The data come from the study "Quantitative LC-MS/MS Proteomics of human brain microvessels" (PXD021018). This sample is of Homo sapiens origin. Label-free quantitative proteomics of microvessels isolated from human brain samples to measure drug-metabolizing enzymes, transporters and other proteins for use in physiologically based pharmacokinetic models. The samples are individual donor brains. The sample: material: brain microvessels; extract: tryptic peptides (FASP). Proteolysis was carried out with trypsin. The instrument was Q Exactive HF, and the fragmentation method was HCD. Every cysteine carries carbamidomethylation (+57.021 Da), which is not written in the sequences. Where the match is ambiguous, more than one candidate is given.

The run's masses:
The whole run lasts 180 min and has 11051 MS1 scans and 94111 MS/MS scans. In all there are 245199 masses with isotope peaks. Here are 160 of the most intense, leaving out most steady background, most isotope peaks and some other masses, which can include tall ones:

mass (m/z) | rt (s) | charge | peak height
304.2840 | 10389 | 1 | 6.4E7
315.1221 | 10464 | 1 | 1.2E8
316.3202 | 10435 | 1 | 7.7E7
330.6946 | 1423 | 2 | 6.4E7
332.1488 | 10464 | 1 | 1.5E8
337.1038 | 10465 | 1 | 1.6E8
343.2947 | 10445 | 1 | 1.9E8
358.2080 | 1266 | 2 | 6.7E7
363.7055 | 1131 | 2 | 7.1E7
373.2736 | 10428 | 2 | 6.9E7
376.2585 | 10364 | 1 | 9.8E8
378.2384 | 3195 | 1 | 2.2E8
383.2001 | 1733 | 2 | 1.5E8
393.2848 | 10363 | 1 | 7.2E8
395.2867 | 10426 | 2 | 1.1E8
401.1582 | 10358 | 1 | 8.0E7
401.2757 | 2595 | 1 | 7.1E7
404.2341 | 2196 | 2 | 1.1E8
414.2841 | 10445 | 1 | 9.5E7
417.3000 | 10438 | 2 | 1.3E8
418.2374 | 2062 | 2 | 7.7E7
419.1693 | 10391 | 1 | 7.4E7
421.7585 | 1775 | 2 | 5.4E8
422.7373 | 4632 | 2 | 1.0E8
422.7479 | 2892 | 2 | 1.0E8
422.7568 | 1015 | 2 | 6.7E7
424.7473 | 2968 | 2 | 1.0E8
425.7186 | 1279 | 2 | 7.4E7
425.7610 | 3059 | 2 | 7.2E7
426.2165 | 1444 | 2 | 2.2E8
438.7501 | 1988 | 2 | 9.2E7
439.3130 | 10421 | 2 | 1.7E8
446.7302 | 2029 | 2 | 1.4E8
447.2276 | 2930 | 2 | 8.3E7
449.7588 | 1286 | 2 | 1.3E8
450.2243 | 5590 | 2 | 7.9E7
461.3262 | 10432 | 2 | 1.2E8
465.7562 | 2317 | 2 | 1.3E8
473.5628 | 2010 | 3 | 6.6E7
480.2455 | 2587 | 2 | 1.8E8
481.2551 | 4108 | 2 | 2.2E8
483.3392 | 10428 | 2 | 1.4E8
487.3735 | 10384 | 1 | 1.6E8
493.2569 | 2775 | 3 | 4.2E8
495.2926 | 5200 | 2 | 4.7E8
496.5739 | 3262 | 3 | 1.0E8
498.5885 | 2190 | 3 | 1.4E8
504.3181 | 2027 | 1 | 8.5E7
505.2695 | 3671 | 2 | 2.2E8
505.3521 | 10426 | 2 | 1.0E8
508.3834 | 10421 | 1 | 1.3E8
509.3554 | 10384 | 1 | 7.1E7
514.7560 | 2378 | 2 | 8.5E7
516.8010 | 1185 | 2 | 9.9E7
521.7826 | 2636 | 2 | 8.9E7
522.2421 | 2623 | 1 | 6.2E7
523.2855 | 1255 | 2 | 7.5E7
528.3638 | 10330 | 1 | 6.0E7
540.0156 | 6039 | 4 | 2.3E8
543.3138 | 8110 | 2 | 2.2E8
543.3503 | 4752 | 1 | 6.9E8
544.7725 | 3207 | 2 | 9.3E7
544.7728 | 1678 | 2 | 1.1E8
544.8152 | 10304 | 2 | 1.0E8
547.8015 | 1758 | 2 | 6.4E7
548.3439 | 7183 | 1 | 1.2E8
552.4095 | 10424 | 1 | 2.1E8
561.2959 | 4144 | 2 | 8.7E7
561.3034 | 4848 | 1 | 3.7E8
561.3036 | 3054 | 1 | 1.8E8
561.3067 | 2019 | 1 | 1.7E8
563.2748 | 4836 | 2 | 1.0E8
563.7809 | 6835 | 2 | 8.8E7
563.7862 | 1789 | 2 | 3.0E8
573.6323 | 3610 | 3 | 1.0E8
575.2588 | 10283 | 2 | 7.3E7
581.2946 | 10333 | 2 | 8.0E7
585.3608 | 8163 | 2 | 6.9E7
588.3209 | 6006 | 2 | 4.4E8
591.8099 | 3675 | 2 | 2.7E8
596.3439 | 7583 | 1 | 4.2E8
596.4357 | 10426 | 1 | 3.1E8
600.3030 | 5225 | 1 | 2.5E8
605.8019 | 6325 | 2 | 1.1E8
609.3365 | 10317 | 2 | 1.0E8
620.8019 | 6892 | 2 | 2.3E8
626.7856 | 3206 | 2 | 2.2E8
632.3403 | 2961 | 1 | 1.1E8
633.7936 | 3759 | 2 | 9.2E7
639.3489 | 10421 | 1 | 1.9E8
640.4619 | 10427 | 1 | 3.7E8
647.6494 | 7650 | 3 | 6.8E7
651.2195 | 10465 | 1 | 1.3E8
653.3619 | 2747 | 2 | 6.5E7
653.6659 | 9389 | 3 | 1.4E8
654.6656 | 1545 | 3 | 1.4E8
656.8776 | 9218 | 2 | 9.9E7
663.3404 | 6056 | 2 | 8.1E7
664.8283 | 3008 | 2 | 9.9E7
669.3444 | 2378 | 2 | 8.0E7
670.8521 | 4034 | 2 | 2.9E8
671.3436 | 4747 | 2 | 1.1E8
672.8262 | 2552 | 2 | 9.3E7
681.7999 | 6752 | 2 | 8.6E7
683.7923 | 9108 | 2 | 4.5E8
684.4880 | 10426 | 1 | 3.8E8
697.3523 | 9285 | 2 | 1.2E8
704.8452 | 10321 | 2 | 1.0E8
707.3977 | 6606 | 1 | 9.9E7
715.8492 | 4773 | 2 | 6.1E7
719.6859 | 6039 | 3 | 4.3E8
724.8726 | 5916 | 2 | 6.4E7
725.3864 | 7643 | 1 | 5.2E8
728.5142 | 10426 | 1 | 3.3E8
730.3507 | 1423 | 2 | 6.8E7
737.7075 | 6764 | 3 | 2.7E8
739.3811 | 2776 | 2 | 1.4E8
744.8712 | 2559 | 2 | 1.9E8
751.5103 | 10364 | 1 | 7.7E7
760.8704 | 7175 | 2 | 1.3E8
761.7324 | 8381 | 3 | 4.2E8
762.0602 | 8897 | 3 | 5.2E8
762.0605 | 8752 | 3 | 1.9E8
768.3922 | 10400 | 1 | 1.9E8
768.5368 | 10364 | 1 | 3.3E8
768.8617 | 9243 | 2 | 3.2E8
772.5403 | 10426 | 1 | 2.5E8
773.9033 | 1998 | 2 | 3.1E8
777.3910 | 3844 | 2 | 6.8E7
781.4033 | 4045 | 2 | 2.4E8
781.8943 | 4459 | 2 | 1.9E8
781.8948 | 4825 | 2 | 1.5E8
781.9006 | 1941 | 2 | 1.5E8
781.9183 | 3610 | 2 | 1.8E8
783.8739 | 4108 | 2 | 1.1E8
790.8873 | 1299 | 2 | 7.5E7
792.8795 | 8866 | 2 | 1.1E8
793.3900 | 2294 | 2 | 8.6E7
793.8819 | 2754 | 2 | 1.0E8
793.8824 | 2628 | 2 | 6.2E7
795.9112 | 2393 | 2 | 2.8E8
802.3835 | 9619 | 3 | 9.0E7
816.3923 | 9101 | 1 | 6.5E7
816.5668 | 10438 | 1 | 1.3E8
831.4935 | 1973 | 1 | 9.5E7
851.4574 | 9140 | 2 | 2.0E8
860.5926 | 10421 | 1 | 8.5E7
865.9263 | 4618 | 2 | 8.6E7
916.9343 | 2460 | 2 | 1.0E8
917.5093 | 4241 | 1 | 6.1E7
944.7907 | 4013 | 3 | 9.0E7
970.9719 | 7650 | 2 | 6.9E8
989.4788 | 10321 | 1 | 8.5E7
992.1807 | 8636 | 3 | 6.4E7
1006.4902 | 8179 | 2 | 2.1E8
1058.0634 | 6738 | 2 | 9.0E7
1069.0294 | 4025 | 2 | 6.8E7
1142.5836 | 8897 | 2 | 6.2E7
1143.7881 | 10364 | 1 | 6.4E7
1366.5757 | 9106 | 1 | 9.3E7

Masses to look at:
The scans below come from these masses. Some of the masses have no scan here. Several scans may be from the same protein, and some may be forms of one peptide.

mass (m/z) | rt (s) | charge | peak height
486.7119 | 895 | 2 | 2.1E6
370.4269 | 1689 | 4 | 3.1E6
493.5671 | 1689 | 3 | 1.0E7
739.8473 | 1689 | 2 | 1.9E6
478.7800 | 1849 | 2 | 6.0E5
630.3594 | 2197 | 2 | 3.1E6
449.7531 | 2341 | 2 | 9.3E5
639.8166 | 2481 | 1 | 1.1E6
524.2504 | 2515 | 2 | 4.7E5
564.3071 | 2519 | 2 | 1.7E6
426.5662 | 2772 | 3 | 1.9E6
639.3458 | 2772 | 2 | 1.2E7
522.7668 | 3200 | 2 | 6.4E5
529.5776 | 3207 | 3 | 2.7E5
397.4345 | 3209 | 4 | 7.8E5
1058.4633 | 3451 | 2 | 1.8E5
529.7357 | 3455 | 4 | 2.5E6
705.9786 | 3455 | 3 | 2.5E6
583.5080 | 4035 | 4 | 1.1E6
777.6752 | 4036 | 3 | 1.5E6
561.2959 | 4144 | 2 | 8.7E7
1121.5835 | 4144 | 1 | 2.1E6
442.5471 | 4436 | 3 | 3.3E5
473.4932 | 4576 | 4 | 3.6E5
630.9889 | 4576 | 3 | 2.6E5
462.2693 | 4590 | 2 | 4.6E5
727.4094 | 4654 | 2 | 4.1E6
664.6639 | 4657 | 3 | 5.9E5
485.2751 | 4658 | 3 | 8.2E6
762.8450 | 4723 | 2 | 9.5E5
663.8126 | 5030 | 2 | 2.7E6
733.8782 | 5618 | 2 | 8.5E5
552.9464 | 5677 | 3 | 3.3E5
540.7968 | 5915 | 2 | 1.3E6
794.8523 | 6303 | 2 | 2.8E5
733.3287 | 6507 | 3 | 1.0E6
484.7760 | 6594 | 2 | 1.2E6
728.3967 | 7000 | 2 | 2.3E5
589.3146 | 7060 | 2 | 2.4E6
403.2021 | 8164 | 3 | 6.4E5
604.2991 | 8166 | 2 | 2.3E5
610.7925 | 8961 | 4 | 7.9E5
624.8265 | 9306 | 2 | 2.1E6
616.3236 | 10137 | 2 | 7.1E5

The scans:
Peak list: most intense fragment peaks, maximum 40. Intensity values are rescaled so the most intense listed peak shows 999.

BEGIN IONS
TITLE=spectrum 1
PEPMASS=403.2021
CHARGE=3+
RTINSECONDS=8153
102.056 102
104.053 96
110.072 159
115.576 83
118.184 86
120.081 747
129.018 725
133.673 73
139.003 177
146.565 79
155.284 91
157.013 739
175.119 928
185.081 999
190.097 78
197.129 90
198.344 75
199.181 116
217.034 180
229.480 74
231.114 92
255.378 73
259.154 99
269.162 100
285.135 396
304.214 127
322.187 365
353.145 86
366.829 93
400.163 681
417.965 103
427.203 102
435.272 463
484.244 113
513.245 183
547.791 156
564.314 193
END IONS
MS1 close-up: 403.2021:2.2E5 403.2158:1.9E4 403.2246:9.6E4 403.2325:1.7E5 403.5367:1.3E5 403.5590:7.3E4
Assignment: FHDLMELFR
Match probability: 99%
What each peak is: {"175.119": "y1", "120.081": "imm. F", "400.163": "b3", "435.272": "y3", "285.135": "b2", "322.187": "y2", "564.314": "y4", "513.245": "b4", "110.072": "imm. H", "102.056": "imm. E", "104.053": "imm. M"}

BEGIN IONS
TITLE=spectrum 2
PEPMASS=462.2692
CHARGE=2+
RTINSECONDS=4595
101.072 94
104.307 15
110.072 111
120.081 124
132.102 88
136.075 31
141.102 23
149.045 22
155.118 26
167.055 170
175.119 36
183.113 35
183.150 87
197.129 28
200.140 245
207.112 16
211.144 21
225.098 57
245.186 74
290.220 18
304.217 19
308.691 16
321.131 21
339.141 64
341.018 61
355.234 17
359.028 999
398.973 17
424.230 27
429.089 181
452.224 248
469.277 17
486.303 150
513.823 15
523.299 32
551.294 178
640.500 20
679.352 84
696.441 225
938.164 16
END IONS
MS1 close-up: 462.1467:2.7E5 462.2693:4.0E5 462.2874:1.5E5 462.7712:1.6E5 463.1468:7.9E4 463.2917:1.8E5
Assignment: HSNLVQLL
Match probability: 99%
What each peak is: {"452.224": "b4", "551.294": "b5", "110.072": "imm. H", "101.072": "imm. Q", "132.102": "y1", "679.352": "b6", "245.186": "y2", "339.141": "b3", "225.098": "b2", "523.299": "a5", "424.230": "a4", "321.131": "b3-H2O", "355.234": "y3-H2O"}

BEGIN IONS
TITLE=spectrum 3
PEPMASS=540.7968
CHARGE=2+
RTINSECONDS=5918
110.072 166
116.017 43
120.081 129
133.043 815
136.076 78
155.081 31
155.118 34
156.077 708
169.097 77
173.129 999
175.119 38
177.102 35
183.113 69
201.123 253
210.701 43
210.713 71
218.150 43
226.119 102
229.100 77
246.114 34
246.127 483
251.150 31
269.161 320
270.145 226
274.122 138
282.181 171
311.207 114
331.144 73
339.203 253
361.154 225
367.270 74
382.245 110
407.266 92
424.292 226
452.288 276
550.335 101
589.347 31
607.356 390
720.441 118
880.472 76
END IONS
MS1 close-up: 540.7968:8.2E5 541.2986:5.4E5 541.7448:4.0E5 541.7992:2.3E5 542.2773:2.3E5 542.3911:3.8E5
Assignment: SLCLGPALIH
Match probability: 99%
What each peak is: {"173.129": "a2", "133.043": "imm. C(cam)", "156.077": "y1", "246.127": "internal LC-CO", "607.356": "y6", "269.161": "y2", "201.123": "b2", "339.203": "internal LGPA", "361.154": "b3", "282.181": "internal PAL", "110.072": "imm. H", "274.122": "internal LC", "720.441": "y7", "382.245": "y3", "226.119": "internal GPA", "550.335": "y5", "169.097": "internal PA", "880.472": "y8", "331.144": "internal CLG", "183.113": "b2-H2O", "251.150": "y2-H2O", "155.081": "internal GP"}

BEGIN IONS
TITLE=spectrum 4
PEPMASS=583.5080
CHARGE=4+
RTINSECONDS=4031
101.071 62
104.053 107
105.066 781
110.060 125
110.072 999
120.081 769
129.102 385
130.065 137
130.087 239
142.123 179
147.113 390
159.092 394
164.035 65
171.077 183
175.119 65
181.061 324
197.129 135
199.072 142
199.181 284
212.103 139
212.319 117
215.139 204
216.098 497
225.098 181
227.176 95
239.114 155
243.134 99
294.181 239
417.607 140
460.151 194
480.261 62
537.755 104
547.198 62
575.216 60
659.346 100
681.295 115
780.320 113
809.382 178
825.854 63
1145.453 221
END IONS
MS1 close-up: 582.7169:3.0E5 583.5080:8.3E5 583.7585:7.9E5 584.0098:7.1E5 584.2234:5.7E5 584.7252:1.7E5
Assignment: SQLESHSDQNMHQAEEWFK
Match probability: 90%
What each peak is: {"110.072": "imm. H", "120.081": "imm. F", "216.098": "b2", "159.092": "imm. W", "147.113": "y1", "129.102": "y1-H2O", "130.087": "y1-NH3", "294.181": "y2", "215.139": "internal LE-CO", "225.098": "internal SH", "809.382": "y6", "199.072": "b2-NH3", "104.053": "imm. M", "537.755": "y8^2+", "243.134": "internal LE", "101.071": "imm. Q", "480.261": "y3"}

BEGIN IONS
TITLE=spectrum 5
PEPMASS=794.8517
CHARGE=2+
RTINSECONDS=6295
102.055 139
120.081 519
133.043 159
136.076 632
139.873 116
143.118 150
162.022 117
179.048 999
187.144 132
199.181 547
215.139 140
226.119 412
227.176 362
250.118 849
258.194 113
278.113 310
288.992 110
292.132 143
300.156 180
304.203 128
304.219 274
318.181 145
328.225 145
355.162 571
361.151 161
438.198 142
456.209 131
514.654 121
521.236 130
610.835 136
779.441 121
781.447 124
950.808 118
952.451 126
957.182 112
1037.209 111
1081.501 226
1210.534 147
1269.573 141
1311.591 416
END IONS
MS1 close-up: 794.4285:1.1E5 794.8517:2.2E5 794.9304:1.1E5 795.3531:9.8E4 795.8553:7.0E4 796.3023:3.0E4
Assignment: NYTEEEDRFLIC
Match probability: 99%
What each peak is: {"179.048": "y1", "250.118": "a2", "136.076": "imm. Y", "199.181": "internal LI-CO", "120.081": "imm. F", "1311.591": "y10", "227.176": "internal LI", "278.113": "b2", "1081.501": "y8", "361.151": "b3-H2O", "133.043": "imm. C(cam)", "1210.534": "y9", "292.132": "y2", "102.055": "imm. E", "952.451": "y7"}

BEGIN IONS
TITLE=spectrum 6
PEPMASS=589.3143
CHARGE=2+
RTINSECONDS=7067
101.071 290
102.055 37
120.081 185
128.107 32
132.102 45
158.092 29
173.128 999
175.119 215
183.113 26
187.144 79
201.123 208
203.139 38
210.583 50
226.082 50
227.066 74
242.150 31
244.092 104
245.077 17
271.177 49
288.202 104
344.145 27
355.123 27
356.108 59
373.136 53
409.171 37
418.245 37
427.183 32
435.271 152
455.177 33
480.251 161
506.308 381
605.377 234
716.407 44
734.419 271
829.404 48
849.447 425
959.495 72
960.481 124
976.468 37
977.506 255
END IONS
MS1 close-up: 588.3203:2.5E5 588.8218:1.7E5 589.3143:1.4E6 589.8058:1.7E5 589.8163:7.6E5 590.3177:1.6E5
Assignment: SLQDEVAFLR
Match probability: 99%
What each peak is: {"173.128": "a2", "849.447": "y7", "506.308": "y4", "101.071": "imm. Q", "734.419": "y6", "977.506": "y8", "605.377": "y5", "175.119": "y1", "201.123": "b2", "120.081": "imm. F", "480.251": "y8-H2O^2+", "435.271": "y3", "960.481": "y8-NH3", "244.092": "internal QD", "288.202": "y2", "227.066": "internal DE-H2O", "959.495": "y8-H2O", "373.136": "internal QDE", "271.177": "y2-NH3", "716.407": "y6-H2O", "418.245": "y3-NH3", "102.055": "imm. E", "427.183": "b4-NH3", "242.150": "internal LQ", "158.092": "y1-NH3", "355.123": "internal QDE-H2O", "344.145": "internal DEV", "183.113": "b2-H2O", "245.077": "internal DE"}

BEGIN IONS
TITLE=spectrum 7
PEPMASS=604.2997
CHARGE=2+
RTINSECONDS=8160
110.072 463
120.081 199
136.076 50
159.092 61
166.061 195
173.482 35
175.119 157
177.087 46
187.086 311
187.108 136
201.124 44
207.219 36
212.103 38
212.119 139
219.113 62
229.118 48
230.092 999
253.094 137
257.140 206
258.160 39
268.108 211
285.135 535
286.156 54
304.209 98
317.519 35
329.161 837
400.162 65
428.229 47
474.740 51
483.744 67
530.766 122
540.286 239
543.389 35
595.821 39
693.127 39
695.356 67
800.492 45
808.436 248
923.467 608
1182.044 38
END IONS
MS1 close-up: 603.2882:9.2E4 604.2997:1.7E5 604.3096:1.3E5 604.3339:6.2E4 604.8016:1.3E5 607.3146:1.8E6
The same neutral mass as scan 1, in a different charge state and at about the same time. The peaks in common include that scan's b2, b3 and y1.
Assignment: FHDLMELFR
Match probability: 99%
What each peak is: {"923.467": "y7", "285.135": "b2", "110.072": "imm. H", "808.436": "y6", "257.140": "a2", "120.081": "imm. F", "175.119": "y1", "530.766": "y8^2+", "695.356": "y5", "400.162": "b3"}

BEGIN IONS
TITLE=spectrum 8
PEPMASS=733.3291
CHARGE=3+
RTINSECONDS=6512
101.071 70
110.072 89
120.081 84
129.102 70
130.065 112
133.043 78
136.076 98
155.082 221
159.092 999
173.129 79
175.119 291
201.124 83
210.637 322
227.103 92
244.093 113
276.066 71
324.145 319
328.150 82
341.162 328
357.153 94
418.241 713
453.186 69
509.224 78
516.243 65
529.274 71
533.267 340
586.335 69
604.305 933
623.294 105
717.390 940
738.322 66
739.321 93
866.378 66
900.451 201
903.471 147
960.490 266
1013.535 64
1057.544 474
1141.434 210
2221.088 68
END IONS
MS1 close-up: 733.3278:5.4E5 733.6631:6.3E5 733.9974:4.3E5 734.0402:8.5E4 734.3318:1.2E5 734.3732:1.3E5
Assignment: WHEGLDQCDPGWLADGSVR
Match probability: 99%
What each peak is: {"159.092": "imm. W", "717.390": "y7", "604.305": "y6", "418.241": "y4", "1057.544": "y10", "533.267": "y5", "341.162": "internal PGW", "324.145": "b2", "175.119": "y1", "960.490": "y9", "155.082": "internal PG", "1141.434": "b9", "903.471": "y8", "244.093": "internal DQ", "623.294": "b5", "110.072": "imm. H", "133.043": "imm. C(cam)", "529.274": "y10^2+", "276.066": "internal CD", "101.071": "imm. Q", "453.186": "b3", "738.322": "b6", "866.378": "b7", "516.243": "y5-NH3"}

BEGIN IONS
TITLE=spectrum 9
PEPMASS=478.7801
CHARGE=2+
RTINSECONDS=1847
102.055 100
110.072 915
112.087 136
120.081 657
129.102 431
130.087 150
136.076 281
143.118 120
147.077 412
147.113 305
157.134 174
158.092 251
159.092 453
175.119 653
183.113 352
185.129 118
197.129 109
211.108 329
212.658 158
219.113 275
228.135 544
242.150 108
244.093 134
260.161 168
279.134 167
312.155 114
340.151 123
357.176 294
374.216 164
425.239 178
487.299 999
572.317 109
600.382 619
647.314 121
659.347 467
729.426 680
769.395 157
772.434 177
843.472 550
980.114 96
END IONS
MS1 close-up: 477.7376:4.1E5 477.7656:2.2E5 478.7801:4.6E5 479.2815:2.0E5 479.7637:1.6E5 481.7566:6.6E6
Assignment: LNEILQAR
Match probability: 99%
What each peak is: {"487.299": "y4", "729.426": "y6", "175.119": "y1", "600.382": "y5", "843.472": "y7", "228.135": "b2", "211.108": "b2-NH3", "357.176": "b3", "158.092": "y1-NH3", "374.216": "y3", "112.087": "imm. R-NH3", "244.093": "internal NE", "340.151": "b3-NH3", "242.150": "internal LQ", "102.055": "imm. E"}

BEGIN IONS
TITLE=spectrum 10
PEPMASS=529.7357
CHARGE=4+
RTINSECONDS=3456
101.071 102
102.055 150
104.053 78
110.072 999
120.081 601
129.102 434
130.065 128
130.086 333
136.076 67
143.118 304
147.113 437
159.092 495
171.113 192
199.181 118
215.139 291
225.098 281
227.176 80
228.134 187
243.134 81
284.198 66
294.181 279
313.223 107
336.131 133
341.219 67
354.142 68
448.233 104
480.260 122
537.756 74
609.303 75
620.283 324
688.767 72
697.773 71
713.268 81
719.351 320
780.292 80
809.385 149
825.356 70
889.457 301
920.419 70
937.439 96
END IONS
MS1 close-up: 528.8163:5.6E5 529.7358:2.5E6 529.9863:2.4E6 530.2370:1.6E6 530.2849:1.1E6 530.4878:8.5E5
Relative to scan 4, the neutral mass is about 215.09 Da lighter. Recurring here: that scan's y1, y2, y3, y6 and y8^2+.
Assignment: LESHSDQNMHQAEEWFK
Match probability: 99%
What each peak is: {"110.072": "imm. H", "120.081": "imm. F", "159.092": "imm. W", "147.113": "y1", "129.102": "y1-H2O", "130.086": "y1-NH3", "215.139": "a2", "225.098": "internal SH", "294.181": "y2", "102.055": "imm. E", "809.385": "y6", "336.131": "internal ESH-H2O", "480.260": "y3", "101.071": "imm. Q", "937.439": "y7", "243.134": "b2", "104.053": "imm. M", "609.303": "y4", "537.756": "y8^2+", "920.419": "y7-NH3", "825.356": "y13^2+", "354.142": "internal ESH"}

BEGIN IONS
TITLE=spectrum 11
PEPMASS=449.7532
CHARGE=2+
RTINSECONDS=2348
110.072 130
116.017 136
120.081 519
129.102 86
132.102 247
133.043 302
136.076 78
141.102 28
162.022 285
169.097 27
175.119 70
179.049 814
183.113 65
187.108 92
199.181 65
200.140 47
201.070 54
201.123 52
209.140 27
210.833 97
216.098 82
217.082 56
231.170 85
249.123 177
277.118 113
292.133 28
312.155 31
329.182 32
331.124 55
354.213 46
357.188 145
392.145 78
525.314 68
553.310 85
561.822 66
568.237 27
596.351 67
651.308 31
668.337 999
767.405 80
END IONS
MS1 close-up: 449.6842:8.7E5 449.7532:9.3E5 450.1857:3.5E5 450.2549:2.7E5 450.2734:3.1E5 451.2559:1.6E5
Assignment: REAPVDVL
Match probability: 95%
What each peak is: {"668.337": "b6", "132.102": "y1", "357.188": "b3", "231.170": "y2", "553.310": "b5", "767.405": "b7", "525.314": "a5", "312.155": "internal PVD", "651.308": "b6-NH3"}

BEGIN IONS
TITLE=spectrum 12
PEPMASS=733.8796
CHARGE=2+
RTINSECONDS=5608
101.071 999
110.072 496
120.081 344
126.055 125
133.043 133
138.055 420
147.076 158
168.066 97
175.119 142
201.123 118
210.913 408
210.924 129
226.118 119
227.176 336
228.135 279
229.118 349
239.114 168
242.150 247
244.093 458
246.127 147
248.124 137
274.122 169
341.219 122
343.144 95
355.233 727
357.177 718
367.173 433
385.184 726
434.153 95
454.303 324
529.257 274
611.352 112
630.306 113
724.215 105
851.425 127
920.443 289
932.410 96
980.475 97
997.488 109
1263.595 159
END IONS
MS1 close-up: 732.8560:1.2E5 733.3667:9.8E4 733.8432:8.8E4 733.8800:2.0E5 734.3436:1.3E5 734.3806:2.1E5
Assignment: IDQLQEELLHTQ
Match probability: 99%
What each peak is: {"101.071": "imm. Q", "385.184": "y3", "357.177": "b3", "110.072": "imm. H", "367.173": "y3-H2O", "229.118": "b2", "147.076": "y1", "248.124": "y2", "851.425": "y7-H2O", "201.123": "a2", "611.352": "y5", "997.488": "y8", "980.475": "y8-NH3"}

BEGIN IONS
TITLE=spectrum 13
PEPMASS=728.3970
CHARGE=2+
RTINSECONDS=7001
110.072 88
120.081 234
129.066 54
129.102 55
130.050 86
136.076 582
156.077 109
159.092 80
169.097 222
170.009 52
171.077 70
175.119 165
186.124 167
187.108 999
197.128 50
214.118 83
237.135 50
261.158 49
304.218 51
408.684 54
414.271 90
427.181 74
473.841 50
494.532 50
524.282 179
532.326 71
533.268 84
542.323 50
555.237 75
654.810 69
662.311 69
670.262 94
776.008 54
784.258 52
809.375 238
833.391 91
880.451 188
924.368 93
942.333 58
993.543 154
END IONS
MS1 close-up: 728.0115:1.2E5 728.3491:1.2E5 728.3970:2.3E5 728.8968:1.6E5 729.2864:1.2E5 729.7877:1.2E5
Assignment: VSTHVIENIYLPA
Match probability: 65%
What each peak is: {"187.108": "b2", "136.076": "imm. Y", "169.097": "b2-H2O", "880.451": "b8", "524.282": "b5", "993.543": "b9", "110.072": "imm. H", "237.135": "internal HV"}

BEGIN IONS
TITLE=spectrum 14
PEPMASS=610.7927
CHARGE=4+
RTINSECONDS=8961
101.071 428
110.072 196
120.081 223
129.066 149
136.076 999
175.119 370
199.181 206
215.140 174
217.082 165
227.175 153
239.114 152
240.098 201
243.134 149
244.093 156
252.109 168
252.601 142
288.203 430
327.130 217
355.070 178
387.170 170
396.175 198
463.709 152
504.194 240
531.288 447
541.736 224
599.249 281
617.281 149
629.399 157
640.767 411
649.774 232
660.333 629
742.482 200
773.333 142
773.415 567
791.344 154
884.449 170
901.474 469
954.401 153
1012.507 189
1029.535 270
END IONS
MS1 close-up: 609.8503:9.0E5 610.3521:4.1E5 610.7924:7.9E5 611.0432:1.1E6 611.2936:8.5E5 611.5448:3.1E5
Assignment: HNHDLSSYQDTIQQLENELR
Match probability: 99%
What each peak is: {"136.076": "imm. Y", "660.333": "y5", "773.415": "y6", "901.474": "y7", "531.288": "y4", "288.203": "y2", "101.071": "imm. Q", "640.767": "b11-H2O^2+", "175.119": "y1", "599.249": "b10^2+", "1029.535": "y8", "504.194": "b4", "649.774": "b11^2+", "541.736": "b9^2+", "396.175": "b7^2+", "110.072": "imm. H", "1012.507": "y8-NH3", "215.140": "internal TI", "884.449": "y7-NH3", "387.170": "b7-H2O^2+", "252.109": "b2", "217.082": "internal DT", "244.093": "internal QD", "791.344": "b7", "954.401": "b8", "617.281": "b5", "243.134": "internal LE", "773.333": "b7-H2O", "252.601": "b4^2+"}

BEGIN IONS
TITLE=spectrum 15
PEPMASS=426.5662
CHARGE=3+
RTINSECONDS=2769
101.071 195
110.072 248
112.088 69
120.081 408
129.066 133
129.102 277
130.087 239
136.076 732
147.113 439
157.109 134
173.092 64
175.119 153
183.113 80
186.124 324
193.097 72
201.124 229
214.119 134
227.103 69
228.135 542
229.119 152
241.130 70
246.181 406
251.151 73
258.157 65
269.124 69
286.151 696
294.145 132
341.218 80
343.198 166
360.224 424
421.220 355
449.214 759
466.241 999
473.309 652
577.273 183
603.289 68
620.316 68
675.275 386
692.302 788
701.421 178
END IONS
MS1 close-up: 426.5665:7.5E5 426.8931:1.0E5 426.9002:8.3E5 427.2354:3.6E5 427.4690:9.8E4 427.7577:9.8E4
Assignment: REYQDLLNVK
Match probability: 99%
What each peak is: {"692.302": "b5", "449.214": "b3", "136.076": "imm. Y", "286.151": "b2", "473.309": "y4", "228.135": "internal LN", "147.113": "y1", "360.224": "y3", "246.181": "y2", "675.275": "b5-NH3", "421.220": "a3", "186.124": "internal NV-CO", "129.102": "y1-H2O", "130.087": "y1-NH3", "201.124": "internal DL-CO", "101.071": "imm. Q", "577.273": "b4", "701.421": "y6", "343.198": "y3-NH3", "229.119": "internal DL", "214.119": "internal NV", "341.218": "internal LLN", "112.088": "imm. R-NH3", "269.124": "b2-NH3", "258.157": "a2"}

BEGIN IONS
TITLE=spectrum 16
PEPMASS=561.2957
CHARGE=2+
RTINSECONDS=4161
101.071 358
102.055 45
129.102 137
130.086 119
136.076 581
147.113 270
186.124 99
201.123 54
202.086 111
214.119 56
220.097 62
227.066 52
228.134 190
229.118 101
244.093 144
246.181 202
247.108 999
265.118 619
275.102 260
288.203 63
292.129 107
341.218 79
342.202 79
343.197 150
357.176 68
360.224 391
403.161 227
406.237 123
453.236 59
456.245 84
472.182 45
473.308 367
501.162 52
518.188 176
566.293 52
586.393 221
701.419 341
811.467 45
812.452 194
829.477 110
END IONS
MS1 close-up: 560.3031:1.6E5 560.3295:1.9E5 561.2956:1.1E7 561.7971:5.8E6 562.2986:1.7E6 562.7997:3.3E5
Compared with scan 15, the neutral mass is about 156.10 Da lighter. Shared peaks include scan 15's y1, y2, y3, y4 and y6.
Assignment: EYQDLLNVK
Match probability: 99%
What each peak is: {"265.118": "a2", "136.076": "imm. Y", "360.224": "y3", "473.308": "y4", "101.071": "imm. Q", "701.419": "y6", "147.113": "y1", "275.102": "b2-H2O", "403.161": "b3-H2O", "586.393": "y5", "246.181": "y2", "812.452": "y7-NH3", "228.134": "internal LN", "518.188": "b4-H2O", "343.197": "y3-NH3", "244.093": "internal QD", "129.102": "y1-H2O", "406.237": "y7-H2O^2+", "130.086": "y1-NH3", "829.477": "y7", "292.129": "internal YQ", "229.118": "internal DL", "186.124": "internal NV-CO", "456.245": "internal DLLN", "342.202": "internal DLL", "341.218": "internal LLN", "357.176": "internal QDL", "214.119": "internal NV", "201.123": "internal DL-CO", "102.055": "a1", "811.467": "y7-H2O"}

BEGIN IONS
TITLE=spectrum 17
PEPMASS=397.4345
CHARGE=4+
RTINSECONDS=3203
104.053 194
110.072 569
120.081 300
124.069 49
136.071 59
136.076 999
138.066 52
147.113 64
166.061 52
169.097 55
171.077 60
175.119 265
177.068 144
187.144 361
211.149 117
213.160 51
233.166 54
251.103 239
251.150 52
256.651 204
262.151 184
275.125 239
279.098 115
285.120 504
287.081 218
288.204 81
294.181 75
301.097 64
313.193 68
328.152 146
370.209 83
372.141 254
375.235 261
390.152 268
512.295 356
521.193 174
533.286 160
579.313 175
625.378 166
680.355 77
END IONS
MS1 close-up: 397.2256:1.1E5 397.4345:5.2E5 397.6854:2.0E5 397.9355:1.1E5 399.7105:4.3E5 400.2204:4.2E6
Assignment: HHDMYDYLHLSR
Match probability: 99%
What each peak is: {"136.076": "imm. Y", "110.072": "imm. H", "512.295": "y4", "390.152": "b3", "175.119": "y1", "375.235": "y3", "372.141": "b3-H2O", "251.103": "internal YD-CO", "275.125": "b2", "256.651": "y4^2+", "104.053": "imm. M", "262.151": "y2", "521.193": "b4", "625.378": "y5", "279.098": "internal YD", "313.193": "y5^2+", "138.066": "b2^2+", "251.150": "internal LH"}

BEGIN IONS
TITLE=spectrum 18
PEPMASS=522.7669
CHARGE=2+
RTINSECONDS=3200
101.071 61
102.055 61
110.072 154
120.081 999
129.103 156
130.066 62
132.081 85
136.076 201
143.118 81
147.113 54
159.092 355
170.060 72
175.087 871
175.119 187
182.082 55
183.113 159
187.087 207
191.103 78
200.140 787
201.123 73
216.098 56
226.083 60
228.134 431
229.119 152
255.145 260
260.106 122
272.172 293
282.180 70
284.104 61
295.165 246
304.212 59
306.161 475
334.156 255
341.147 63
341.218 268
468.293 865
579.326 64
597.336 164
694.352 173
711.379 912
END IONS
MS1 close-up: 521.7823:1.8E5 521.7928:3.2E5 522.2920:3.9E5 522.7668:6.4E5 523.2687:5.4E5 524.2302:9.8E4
Assignment: FWNEPVPR
Match probability: 99%
What each peak is: {"120.081": "imm. F", "711.379": "y6", "468.293": "y4", "306.161": "a2", "159.092": "imm. W", "272.172": "y2", "255.145": "y2-NH3", "334.156": "b2", "175.119": "y1", "694.352": "y6-NH3", "597.336": "y5", "579.326": "y5-H2O", "341.147": "internal NEP", "102.055": "imm. E"}

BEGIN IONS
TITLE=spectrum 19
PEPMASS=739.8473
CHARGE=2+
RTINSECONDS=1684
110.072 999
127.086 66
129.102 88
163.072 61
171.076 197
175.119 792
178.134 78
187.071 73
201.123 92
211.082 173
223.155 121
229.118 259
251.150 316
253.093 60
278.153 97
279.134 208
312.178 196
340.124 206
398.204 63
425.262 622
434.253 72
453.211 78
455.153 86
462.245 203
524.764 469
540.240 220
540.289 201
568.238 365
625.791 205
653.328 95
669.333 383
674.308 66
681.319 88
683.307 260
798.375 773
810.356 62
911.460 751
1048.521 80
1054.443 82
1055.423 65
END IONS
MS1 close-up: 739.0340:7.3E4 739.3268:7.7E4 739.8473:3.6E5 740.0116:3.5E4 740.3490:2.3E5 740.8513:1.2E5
Assignment: LDSDHLEEDIHR
Match probability: 99%
What each peak is: {"110.072": "imm. H", "175.119": "y1", "798.375": "y6", "911.460": "y7", "425.262": "y3", "524.764": "y8^2+", "669.333": "y5", "568.238": "b5", "251.150": "internal HL", "683.307": "y11^2+", "229.118": "b2", "540.240": "a5", "340.124": "internal SDH", "625.791": "y10^2+", "540.289": "y4", "312.178": "y2", "223.155": "internal HL-CO", "653.328": "a6", "201.123": "a2", "681.319": "b6", "455.153": "internal DSDH", "1054.443": "b9", "1048.521": "y8", "453.211": "internal SDHL", "810.356": "b7", "253.093": "internal DH"}

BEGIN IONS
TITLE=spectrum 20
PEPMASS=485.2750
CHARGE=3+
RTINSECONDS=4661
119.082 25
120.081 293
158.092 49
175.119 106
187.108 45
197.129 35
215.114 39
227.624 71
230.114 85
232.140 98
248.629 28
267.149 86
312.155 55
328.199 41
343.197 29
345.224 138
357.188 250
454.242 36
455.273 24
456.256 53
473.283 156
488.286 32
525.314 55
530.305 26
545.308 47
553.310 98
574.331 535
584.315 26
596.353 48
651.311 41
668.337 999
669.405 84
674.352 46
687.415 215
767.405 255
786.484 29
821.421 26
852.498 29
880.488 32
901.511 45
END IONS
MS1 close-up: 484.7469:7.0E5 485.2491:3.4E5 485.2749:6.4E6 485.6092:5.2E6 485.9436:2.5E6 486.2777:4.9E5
Against scan 11, the neutral mass is about 555.31 Da heavier. The peaks in common include that scan's b3, b5, b6 and b7. Shifted by that mass: that scan's y1 to 687.415 (y6 here), y2 to 786.484 (y7 here).
Assignment: REAPVDVLTQIGR
Match probability: 99%
What each peak is: {"668.337": "b6", "574.331": "y5", "767.405": "b7", "357.188": "b3", "687.415": "y6", "473.283": "y4", "345.224": "y3", "175.119": "y1", "232.140": "y2", "553.310": "b5", "230.114": "internal TQ", "669.405": "y6-H2O", "227.624": "b4^2+", "525.314": "a5", "312.155": "internal PVD", "456.256": "y4-NH3", "158.092": "y1-NH3", "901.511": "y8", "328.199": "y3-NH3", "651.311": "b6-NH3", "215.114": "y2-NH3", "454.242": "b4", "197.129": "internal PV", "880.488": "b8", "343.197": "internal LTQ", "786.484": "y7", "852.498": "a8", "455.273": "y4-H2O"}

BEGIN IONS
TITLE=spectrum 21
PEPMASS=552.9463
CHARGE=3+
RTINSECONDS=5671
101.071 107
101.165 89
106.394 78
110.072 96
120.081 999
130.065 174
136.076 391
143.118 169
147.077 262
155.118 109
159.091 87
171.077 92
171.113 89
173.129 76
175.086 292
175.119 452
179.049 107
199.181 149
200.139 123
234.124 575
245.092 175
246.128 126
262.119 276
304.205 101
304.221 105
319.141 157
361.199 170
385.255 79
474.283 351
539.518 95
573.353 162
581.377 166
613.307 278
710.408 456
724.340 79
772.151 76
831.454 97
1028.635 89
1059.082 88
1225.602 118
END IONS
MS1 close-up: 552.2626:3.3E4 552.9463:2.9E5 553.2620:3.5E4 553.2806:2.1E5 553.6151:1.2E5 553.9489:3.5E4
Assignment: NFGIGGDGTQHVLWR
Match probability: 99%
What each peak is: {"120.081": "imm. F", "234.124": "a2", "710.408": "y5", "175.119": "y1", "474.283": "y3", "613.307": "y11^2+", "262.119": "b2", "245.092": "b2-NH3", "361.199": "y2", "143.118": "internal GI-CO", "573.353": "y4", "319.141": "b3", "1225.602": "y11", "101.071": "imm. Q", "110.072": "imm. H", "171.113": "internal GI", "159.091": "imm. W"}

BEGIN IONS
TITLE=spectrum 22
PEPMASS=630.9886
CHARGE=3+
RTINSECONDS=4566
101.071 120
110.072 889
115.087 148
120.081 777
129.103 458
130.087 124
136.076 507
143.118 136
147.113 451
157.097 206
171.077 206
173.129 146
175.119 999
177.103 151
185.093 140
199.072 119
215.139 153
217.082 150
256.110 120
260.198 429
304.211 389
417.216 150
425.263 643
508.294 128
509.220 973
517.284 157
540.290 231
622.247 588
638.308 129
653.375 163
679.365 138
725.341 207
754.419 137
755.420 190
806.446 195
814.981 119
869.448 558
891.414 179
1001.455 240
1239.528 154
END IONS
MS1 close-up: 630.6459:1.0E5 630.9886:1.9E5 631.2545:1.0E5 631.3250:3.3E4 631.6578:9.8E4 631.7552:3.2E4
Assignment: CLHGGLSPSIDTLDHIR
Match probability: 99%
What each peak is: {"175.119": "y1", "110.072": "imm. H", "425.263": "y3", "869.448": "y7", "540.290": "y4", "725.341": "b7", "891.414": "b9-H2O", "653.375": "y5", "754.419": "y6", "638.308": "b6", "256.110": "b2-H2O"}

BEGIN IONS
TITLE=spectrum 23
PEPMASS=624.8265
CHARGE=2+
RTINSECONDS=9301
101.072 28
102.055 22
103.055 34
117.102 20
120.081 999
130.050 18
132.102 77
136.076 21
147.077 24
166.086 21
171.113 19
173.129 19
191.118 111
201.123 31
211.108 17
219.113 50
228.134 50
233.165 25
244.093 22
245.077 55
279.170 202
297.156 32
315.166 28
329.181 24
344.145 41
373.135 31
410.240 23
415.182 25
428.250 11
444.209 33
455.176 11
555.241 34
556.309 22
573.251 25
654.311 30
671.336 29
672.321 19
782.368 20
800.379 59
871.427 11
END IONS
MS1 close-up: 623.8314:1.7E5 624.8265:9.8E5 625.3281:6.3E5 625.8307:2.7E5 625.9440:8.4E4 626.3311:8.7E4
Assignment: VQSLQDEVAFL
Match probability: 99%
What each peak is: {"120.081": "imm. F", "279.170": "y2", "191.118": "internal AF-CO", "132.102": "y1", "800.379": "b7", "245.077": "internal DE", "228.134": "b2", "219.113": "internal AF", "344.145": "internal DEV", "444.209": "internal SLQD", "297.156": "b3-H2O", "201.123": "internal SL", "373.135": "internal QDE", "654.311": "b6-NH3", "671.336": "b6", "101.072": "imm. Q", "315.166": "b3", "415.182": "internal DEVA", "329.181": "internal QSL", "410.240": "b4-H2O", "102.055": "imm. E", "556.309": "b5", "244.093": "internal QD", "782.368": "b7-H2O", "173.129": "internal SL-CO", "171.113": "internal VA", "211.108": "b2-NH3", "428.250": "b4"}

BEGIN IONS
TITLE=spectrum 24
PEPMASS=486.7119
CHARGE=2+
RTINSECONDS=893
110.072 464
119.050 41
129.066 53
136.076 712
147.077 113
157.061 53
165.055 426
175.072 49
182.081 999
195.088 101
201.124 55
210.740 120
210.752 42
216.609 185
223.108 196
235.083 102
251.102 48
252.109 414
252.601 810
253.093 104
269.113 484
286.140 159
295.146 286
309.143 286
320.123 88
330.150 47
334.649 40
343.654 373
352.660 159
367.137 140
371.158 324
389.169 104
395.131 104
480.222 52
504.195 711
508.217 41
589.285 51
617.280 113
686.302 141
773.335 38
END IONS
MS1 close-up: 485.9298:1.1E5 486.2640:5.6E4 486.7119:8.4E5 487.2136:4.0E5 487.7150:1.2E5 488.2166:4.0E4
Against scan 14, the neutral mass is about 1467.73 Da lighter. The peaks in common include scan 14's b2, b4, b4^2+ and b5.
Assignment: HNHDLSSY
Match probability: 99%
What each peak is: {"182.081": "y1", "252.601": "b4^2+", "136.076": "imm. Y", "504.195": "b4", "269.113": "y2", "110.072": "imm. H", "252.109": "b2", "343.654": "b6-H2O^2+", "371.158": "b3-H2O", "309.143": "b5^2+", "352.660": "b6^2+", "686.302": "b6-H2O", "367.137": "internal NHD", "147.077": "internal SS-CO", "617.280": "b5", "389.169": "b3", "253.093": "internal HD", "235.083": "b2-NH3", "201.124": "internal LS", "157.061": "internal SS-H2O", "480.222": "internal NHDL", "589.285": "a5", "175.072": "internal SS", "251.102": "y2-H2O", "773.335": "b7-H2O"}

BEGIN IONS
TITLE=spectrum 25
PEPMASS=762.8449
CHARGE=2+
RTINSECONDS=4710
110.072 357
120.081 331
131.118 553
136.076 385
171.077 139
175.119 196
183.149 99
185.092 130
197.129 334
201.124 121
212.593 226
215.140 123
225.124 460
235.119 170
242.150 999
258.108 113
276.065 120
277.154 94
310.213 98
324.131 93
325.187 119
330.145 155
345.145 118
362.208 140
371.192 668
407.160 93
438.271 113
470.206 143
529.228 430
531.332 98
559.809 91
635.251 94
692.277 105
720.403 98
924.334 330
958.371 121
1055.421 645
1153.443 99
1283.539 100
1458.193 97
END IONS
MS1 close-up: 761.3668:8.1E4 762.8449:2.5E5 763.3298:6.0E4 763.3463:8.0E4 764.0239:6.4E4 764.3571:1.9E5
Assignment: LQEVPHEGPMCDL
Match probability: 99%
What each peak is: {"242.150": "b2", "371.192": "b3", "1055.421": "y9", "225.124": "b2-NH3", "110.072": "imm. H", "197.129": "internal VP", "235.119": "internal PH", "958.371": "y8", "276.065": "internal CD", "258.108": "internal QE", "692.277": "y6", "1283.539": "y11", "635.251": "y5", "407.160": "y3", "324.131": "internal HEG"}

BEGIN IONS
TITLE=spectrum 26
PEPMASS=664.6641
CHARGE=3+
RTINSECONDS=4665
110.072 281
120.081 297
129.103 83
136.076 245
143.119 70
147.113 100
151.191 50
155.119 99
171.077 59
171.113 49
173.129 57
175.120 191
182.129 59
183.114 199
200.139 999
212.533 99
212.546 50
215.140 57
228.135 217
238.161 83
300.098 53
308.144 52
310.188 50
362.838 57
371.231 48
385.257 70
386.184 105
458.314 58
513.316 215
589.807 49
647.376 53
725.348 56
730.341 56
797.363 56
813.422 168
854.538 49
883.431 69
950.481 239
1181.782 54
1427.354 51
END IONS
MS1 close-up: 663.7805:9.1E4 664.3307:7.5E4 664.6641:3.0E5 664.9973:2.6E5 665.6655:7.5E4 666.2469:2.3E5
Assignment: NILEESENLHNADQPLR
Match probability: 90%
What each peak is: {"200.139": "a2", "110.072": "imm. H", "950.481": "y8", "228.135": "b2", "513.316": "y4", "175.120": "y1", "813.422": "y7", "385.257": "y3", "797.363": "b7-H2O"}

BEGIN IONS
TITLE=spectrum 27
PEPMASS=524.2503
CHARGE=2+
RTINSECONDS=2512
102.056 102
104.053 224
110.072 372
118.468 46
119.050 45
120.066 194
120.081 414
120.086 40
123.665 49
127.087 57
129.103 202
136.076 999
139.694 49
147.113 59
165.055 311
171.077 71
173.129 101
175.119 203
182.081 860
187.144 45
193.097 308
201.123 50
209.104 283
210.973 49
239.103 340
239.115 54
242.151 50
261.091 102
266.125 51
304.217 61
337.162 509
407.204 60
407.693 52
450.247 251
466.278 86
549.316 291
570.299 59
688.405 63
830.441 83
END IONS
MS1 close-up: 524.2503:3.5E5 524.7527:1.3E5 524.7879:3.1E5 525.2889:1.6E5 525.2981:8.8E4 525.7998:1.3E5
Assignment: AHQLVMEGY
Match probability: 99%
What each peak is: {"136.076": "imm. Y", "182.081": "y1", "337.162": "b3", "110.072": "imm. H", "239.103": "y2", "549.316": "b5", "209.104": "b2", "450.247": "b4", "104.053": "imm. M", "261.091": "internal ME", "102.056": "imm. E", "266.125": "internal HQ", "242.151": "internal QL"}

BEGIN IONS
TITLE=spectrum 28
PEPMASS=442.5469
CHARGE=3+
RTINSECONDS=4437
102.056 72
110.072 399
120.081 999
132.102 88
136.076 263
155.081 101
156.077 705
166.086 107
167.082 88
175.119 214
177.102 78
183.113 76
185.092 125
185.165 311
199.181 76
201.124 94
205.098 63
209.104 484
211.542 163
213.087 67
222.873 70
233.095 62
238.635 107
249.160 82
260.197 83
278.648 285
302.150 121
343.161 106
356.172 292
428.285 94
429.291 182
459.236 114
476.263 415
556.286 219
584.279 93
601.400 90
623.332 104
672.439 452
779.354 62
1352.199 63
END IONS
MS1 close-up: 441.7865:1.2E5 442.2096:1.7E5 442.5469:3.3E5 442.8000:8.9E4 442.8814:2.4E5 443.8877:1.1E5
Assignment: AHFLDADPGFVH
Match probability: 99%
What each peak is: {"120.081": "imm. F", "156.077": "y1", "209.104": "b2", "110.072": "imm. H", "356.172": "b3", "278.648": "y5^2+", "556.286": "y5", "185.092": "internal DP-CO", "302.150": "internal PGF", "459.236": "y4", "155.081": "internal PG", "584.279": "b5", "177.102": "internal GF-CO", "213.087": "internal DP", "205.098": "internal GF"}

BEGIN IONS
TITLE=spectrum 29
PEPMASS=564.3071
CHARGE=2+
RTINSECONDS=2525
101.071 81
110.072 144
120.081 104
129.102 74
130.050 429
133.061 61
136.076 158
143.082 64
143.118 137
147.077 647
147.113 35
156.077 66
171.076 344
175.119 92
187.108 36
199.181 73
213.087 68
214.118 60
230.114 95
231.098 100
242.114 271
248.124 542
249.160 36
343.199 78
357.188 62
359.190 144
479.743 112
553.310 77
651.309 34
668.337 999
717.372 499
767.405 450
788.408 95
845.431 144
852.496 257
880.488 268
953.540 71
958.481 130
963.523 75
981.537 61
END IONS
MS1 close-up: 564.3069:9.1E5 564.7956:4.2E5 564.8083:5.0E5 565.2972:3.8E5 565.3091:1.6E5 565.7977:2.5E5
Compared with scan 11, the neutral mass is about 229.11 Da heavier. Recurring here: that scan's b3, b5, b6 and b7.
Assignment: REAPVDVLTQ
Match probability: 99%
What each peak is: {"668.337": "b6", "147.077": "y1", "248.124": "y2", "767.405": "b7", "130.050": "y1-NH3", "880.488": "b8", "852.496": "a8", "231.098": "y2-NH3", "230.114": "y2-H2O", "101.071": "imm. Q", "343.199": "y3-H2O", "553.310": "b5", "963.523": "b9-H2O", "953.540": "a9", "357.188": "b3", "981.537": "b9", "651.309": "b6-NH3"}

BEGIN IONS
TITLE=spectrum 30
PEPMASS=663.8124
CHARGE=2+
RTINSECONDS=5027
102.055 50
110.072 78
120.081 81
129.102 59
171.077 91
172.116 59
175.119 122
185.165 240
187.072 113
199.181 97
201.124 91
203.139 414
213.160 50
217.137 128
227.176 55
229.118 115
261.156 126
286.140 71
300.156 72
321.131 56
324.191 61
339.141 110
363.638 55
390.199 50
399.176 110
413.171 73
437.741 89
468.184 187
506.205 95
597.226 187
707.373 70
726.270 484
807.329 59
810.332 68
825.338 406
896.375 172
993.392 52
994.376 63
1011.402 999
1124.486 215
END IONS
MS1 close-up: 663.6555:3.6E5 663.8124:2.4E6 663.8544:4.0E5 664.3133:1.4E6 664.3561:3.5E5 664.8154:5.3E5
Assignment: SNHEEEVADLLA
Match probability: 99%
What each peak is: {"1011.402": "b9", "726.270": "b6", "203.139": "y2", "825.338": "b7", "1124.486": "b10", "468.184": "b4", "597.226": "b5", "896.375": "b8", "229.118": "internal EV", "187.072": "internal AD", "339.141": "b3", "199.181": "internal LL-CO", "506.205": "b9^2+", "201.124": "internal EV-CO", "110.072": "imm. H", "413.171": "b7^2+", "300.156": "internal EVA", "286.140": "internal VAD", "994.376": "b9-NH3", "807.329": "b7-H2O", "321.131": "b3-H2O", "227.176": "internal LL", "363.638": "b6^2+", "993.392": "b9-H2O", "102.055": "imm. E"}

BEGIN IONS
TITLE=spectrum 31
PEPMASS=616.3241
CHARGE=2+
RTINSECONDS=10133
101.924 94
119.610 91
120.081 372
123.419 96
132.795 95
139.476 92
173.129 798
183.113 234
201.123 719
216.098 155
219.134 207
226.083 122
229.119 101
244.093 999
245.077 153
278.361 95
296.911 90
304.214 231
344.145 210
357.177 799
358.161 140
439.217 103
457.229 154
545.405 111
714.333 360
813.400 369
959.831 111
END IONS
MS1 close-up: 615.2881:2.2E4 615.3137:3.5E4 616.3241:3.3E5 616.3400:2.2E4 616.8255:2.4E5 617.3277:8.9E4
Assignment: NEILDEVISLS
Match probability: 99%
What each peak is: {"244.093": "b2", "357.177": "b3", "201.123": "y2-H2O", "813.400": "b7", "714.333": "b6", "344.145": "internal DEV", "219.134": "y2", "216.098": "a2", "457.229": "internal LDEV", "245.077": "internal DE", "358.161": "internal LDE", "226.083": "b2-H2O", "229.119": "internal LD"}

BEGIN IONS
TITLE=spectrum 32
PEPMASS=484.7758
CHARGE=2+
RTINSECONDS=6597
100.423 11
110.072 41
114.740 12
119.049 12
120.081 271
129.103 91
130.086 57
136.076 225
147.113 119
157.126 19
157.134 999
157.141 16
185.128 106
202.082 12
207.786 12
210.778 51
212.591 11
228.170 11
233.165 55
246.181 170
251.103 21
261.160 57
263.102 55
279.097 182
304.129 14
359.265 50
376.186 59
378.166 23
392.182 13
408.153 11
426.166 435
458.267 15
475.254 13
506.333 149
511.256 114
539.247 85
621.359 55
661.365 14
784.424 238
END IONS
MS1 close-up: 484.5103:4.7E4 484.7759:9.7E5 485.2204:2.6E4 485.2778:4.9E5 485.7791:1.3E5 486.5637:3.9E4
Assignment: AIYDFIVK
Match probability: 99%
What each peak is: {"157.134": "a2", "426.166": "internal YDF", "120.081": "imm. F", "784.424": "y6", "136.076": "imm. Y", "279.097": "internal YD", "246.181": "y2", "506.333": "y4", "147.113": "y1", "185.128": "b2", "129.103": "y1-H2O", "539.247": "internal IYDF", "376.186": "internal DFI", "261.160": "internal FI", "130.086": "y1-NH3", "233.165": "internal FI-CO", "621.359": "y5", "263.102": "internal DF", "359.265": "y3", "251.103": "internal YD-CO", "475.254": "internal DFIV", "392.182": "internal IYD", "228.170": "y2-H2O"}

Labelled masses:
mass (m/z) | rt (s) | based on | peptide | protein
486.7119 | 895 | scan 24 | HNHDLSSY | NEFM
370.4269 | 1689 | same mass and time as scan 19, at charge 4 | LDSDHLEEDIHR | NEFM
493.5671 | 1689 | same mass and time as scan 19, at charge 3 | LDSDHLEEDIHR | NEFM
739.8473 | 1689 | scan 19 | LDSDHLEEDIHR | NEFM
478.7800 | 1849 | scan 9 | LNEILQAR | EIF3CL (or a close relative)
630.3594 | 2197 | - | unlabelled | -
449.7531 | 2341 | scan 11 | REAPVDVL | TMEM109
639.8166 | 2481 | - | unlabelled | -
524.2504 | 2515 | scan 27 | AHQLVMEGY | PPP2CA (or a close relative)
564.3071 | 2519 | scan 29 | REAPVDVLTQ | TMEM109
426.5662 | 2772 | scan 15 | REYQDLLNVK | NEFM (or a close relative)
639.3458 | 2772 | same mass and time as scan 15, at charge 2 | REYQDLLNVK | NEFM (or a close relative)
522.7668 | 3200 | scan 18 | FWNEPVPR | NIPSNAP2
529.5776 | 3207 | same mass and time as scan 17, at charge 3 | HHDMYDYLHLSR | PAFAH1B3
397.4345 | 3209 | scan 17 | HHDMYDYLHLSR | PAFAH1B3
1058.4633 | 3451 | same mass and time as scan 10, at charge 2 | LESHSDQNMHQAEEWFK | NEFM
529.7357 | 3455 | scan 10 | LESHSDQNMHQAEEWFK | NEFM
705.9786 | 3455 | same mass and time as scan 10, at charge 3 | LESHSDQNMHQAEEWFK | NEFM
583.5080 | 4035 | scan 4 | SQLESHSDQNMHQAEEWFK | NEFM
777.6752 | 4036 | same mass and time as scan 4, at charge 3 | SQLESHSDQNMHQAEEWFK | NEFM
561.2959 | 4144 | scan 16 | EYQDLLNVK | NEFM (or a close relative)
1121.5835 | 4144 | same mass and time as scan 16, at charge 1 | EYQDLLNVK | NEFM (or a close relative)
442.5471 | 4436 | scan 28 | AHFLDADPGFVH | PAFAH1B3
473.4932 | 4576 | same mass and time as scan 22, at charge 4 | CLHGGLSPSIDTLDHIR | PPP2CA (or a close relative)
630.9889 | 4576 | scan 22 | CLHGGLSPSIDTLDHIR | PPP2CA (or a close relative)
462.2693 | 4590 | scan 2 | HSNLVQLL | CSK
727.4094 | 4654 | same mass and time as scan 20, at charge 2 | REAPVDVLTQIGR | TMEM109
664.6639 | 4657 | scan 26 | NILEESENLHNADQPLR | EIF3CL (or a close relative)
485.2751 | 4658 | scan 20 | REAPVDVLTQIGR | TMEM109
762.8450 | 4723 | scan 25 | LQEVPHEGPMCDL | PPP2CA (or a close relative)
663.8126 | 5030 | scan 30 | SNHEEEVADLLA | NEFM
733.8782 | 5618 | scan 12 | IDQLQEELLHTQ | OPA1
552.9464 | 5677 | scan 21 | NFGIGGDGTQHVLWR | PAFAH1B3
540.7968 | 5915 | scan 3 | SLCLGPALIH | SDHC
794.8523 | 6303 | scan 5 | NYTEEEDRFLIC | SMARCA5 (or a close relative)
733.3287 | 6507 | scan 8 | WHEGLDQCDPGWLADGSVR | NCAN
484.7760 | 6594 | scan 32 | AIYDFIVK | NTN4
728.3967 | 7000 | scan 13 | VSTHVIENIYLPA (uncertain) | OPA1, if the peptide is right
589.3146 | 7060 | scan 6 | SLQDEVAFLR | NEFM
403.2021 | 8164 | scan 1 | FHDLMELFR | PPP2CA (or a close relative)
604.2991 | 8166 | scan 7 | FHDLMELFR | PPP2CA (or a close relative)
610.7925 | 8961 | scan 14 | HNHDLSSYQDTIQQLENELR | NEFM
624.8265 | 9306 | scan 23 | VQSLQDEVAFL | NEFM
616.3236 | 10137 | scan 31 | NEILDEVISLS | OPA1

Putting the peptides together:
- Scans 1, 7, 22, 25 and 27: 4 peptides of Serine/threonine-protein phosphatase 2A catalytic subunit alpha isoform (PPP2CA, P67775). These scans cover residues 62-70, 165-181, 186-198 and 240-248 of its 309 residues. Each could also come from a close relative.
- Scans 4, 6, 10, 14, 15, 16, 19, 23, 24 and 30: 10 peptides of Neurofilament medium polypeptide (NEFM, P07197). These scans cover residues 173-184, 224-247, 275-293, 352-371 and 382-391 of its 916 residues. 2 of the peptides could also come from a close relative.
- Scans 9 and 26: 2 peptides of Eukaryotic translation initiation factor 3 subunit C-like protein (EIF3CL, B5ME19). These scans cover residues 334-341 and 424-440 of its 914 residues. Each could also come from a close relative.
- Scans 11, 20 and 29: 3 peptides of Voltage-gated monoatomic cation channel TMEM109 (TMEM109, Q9BVC6). These scans cover residues 47-59 of its 243 residues.
- Scans 12 and 31: 2 peptides of Dynamin-like GTPase OPA1, mitochondrial (OPA1, O60313). These scans cover residues 215-226 and 599-609 of its 960 residues. Scan 13 may belong here too.
- Scans 17, 21 and 28: 3 peptides of Platelet-activating factor acetylhydrolase IB subunit alpha1 (PAFAH1B3, Q15102). These scans cover residues 69-83, 169-180 and 187-198 of its 231 residues.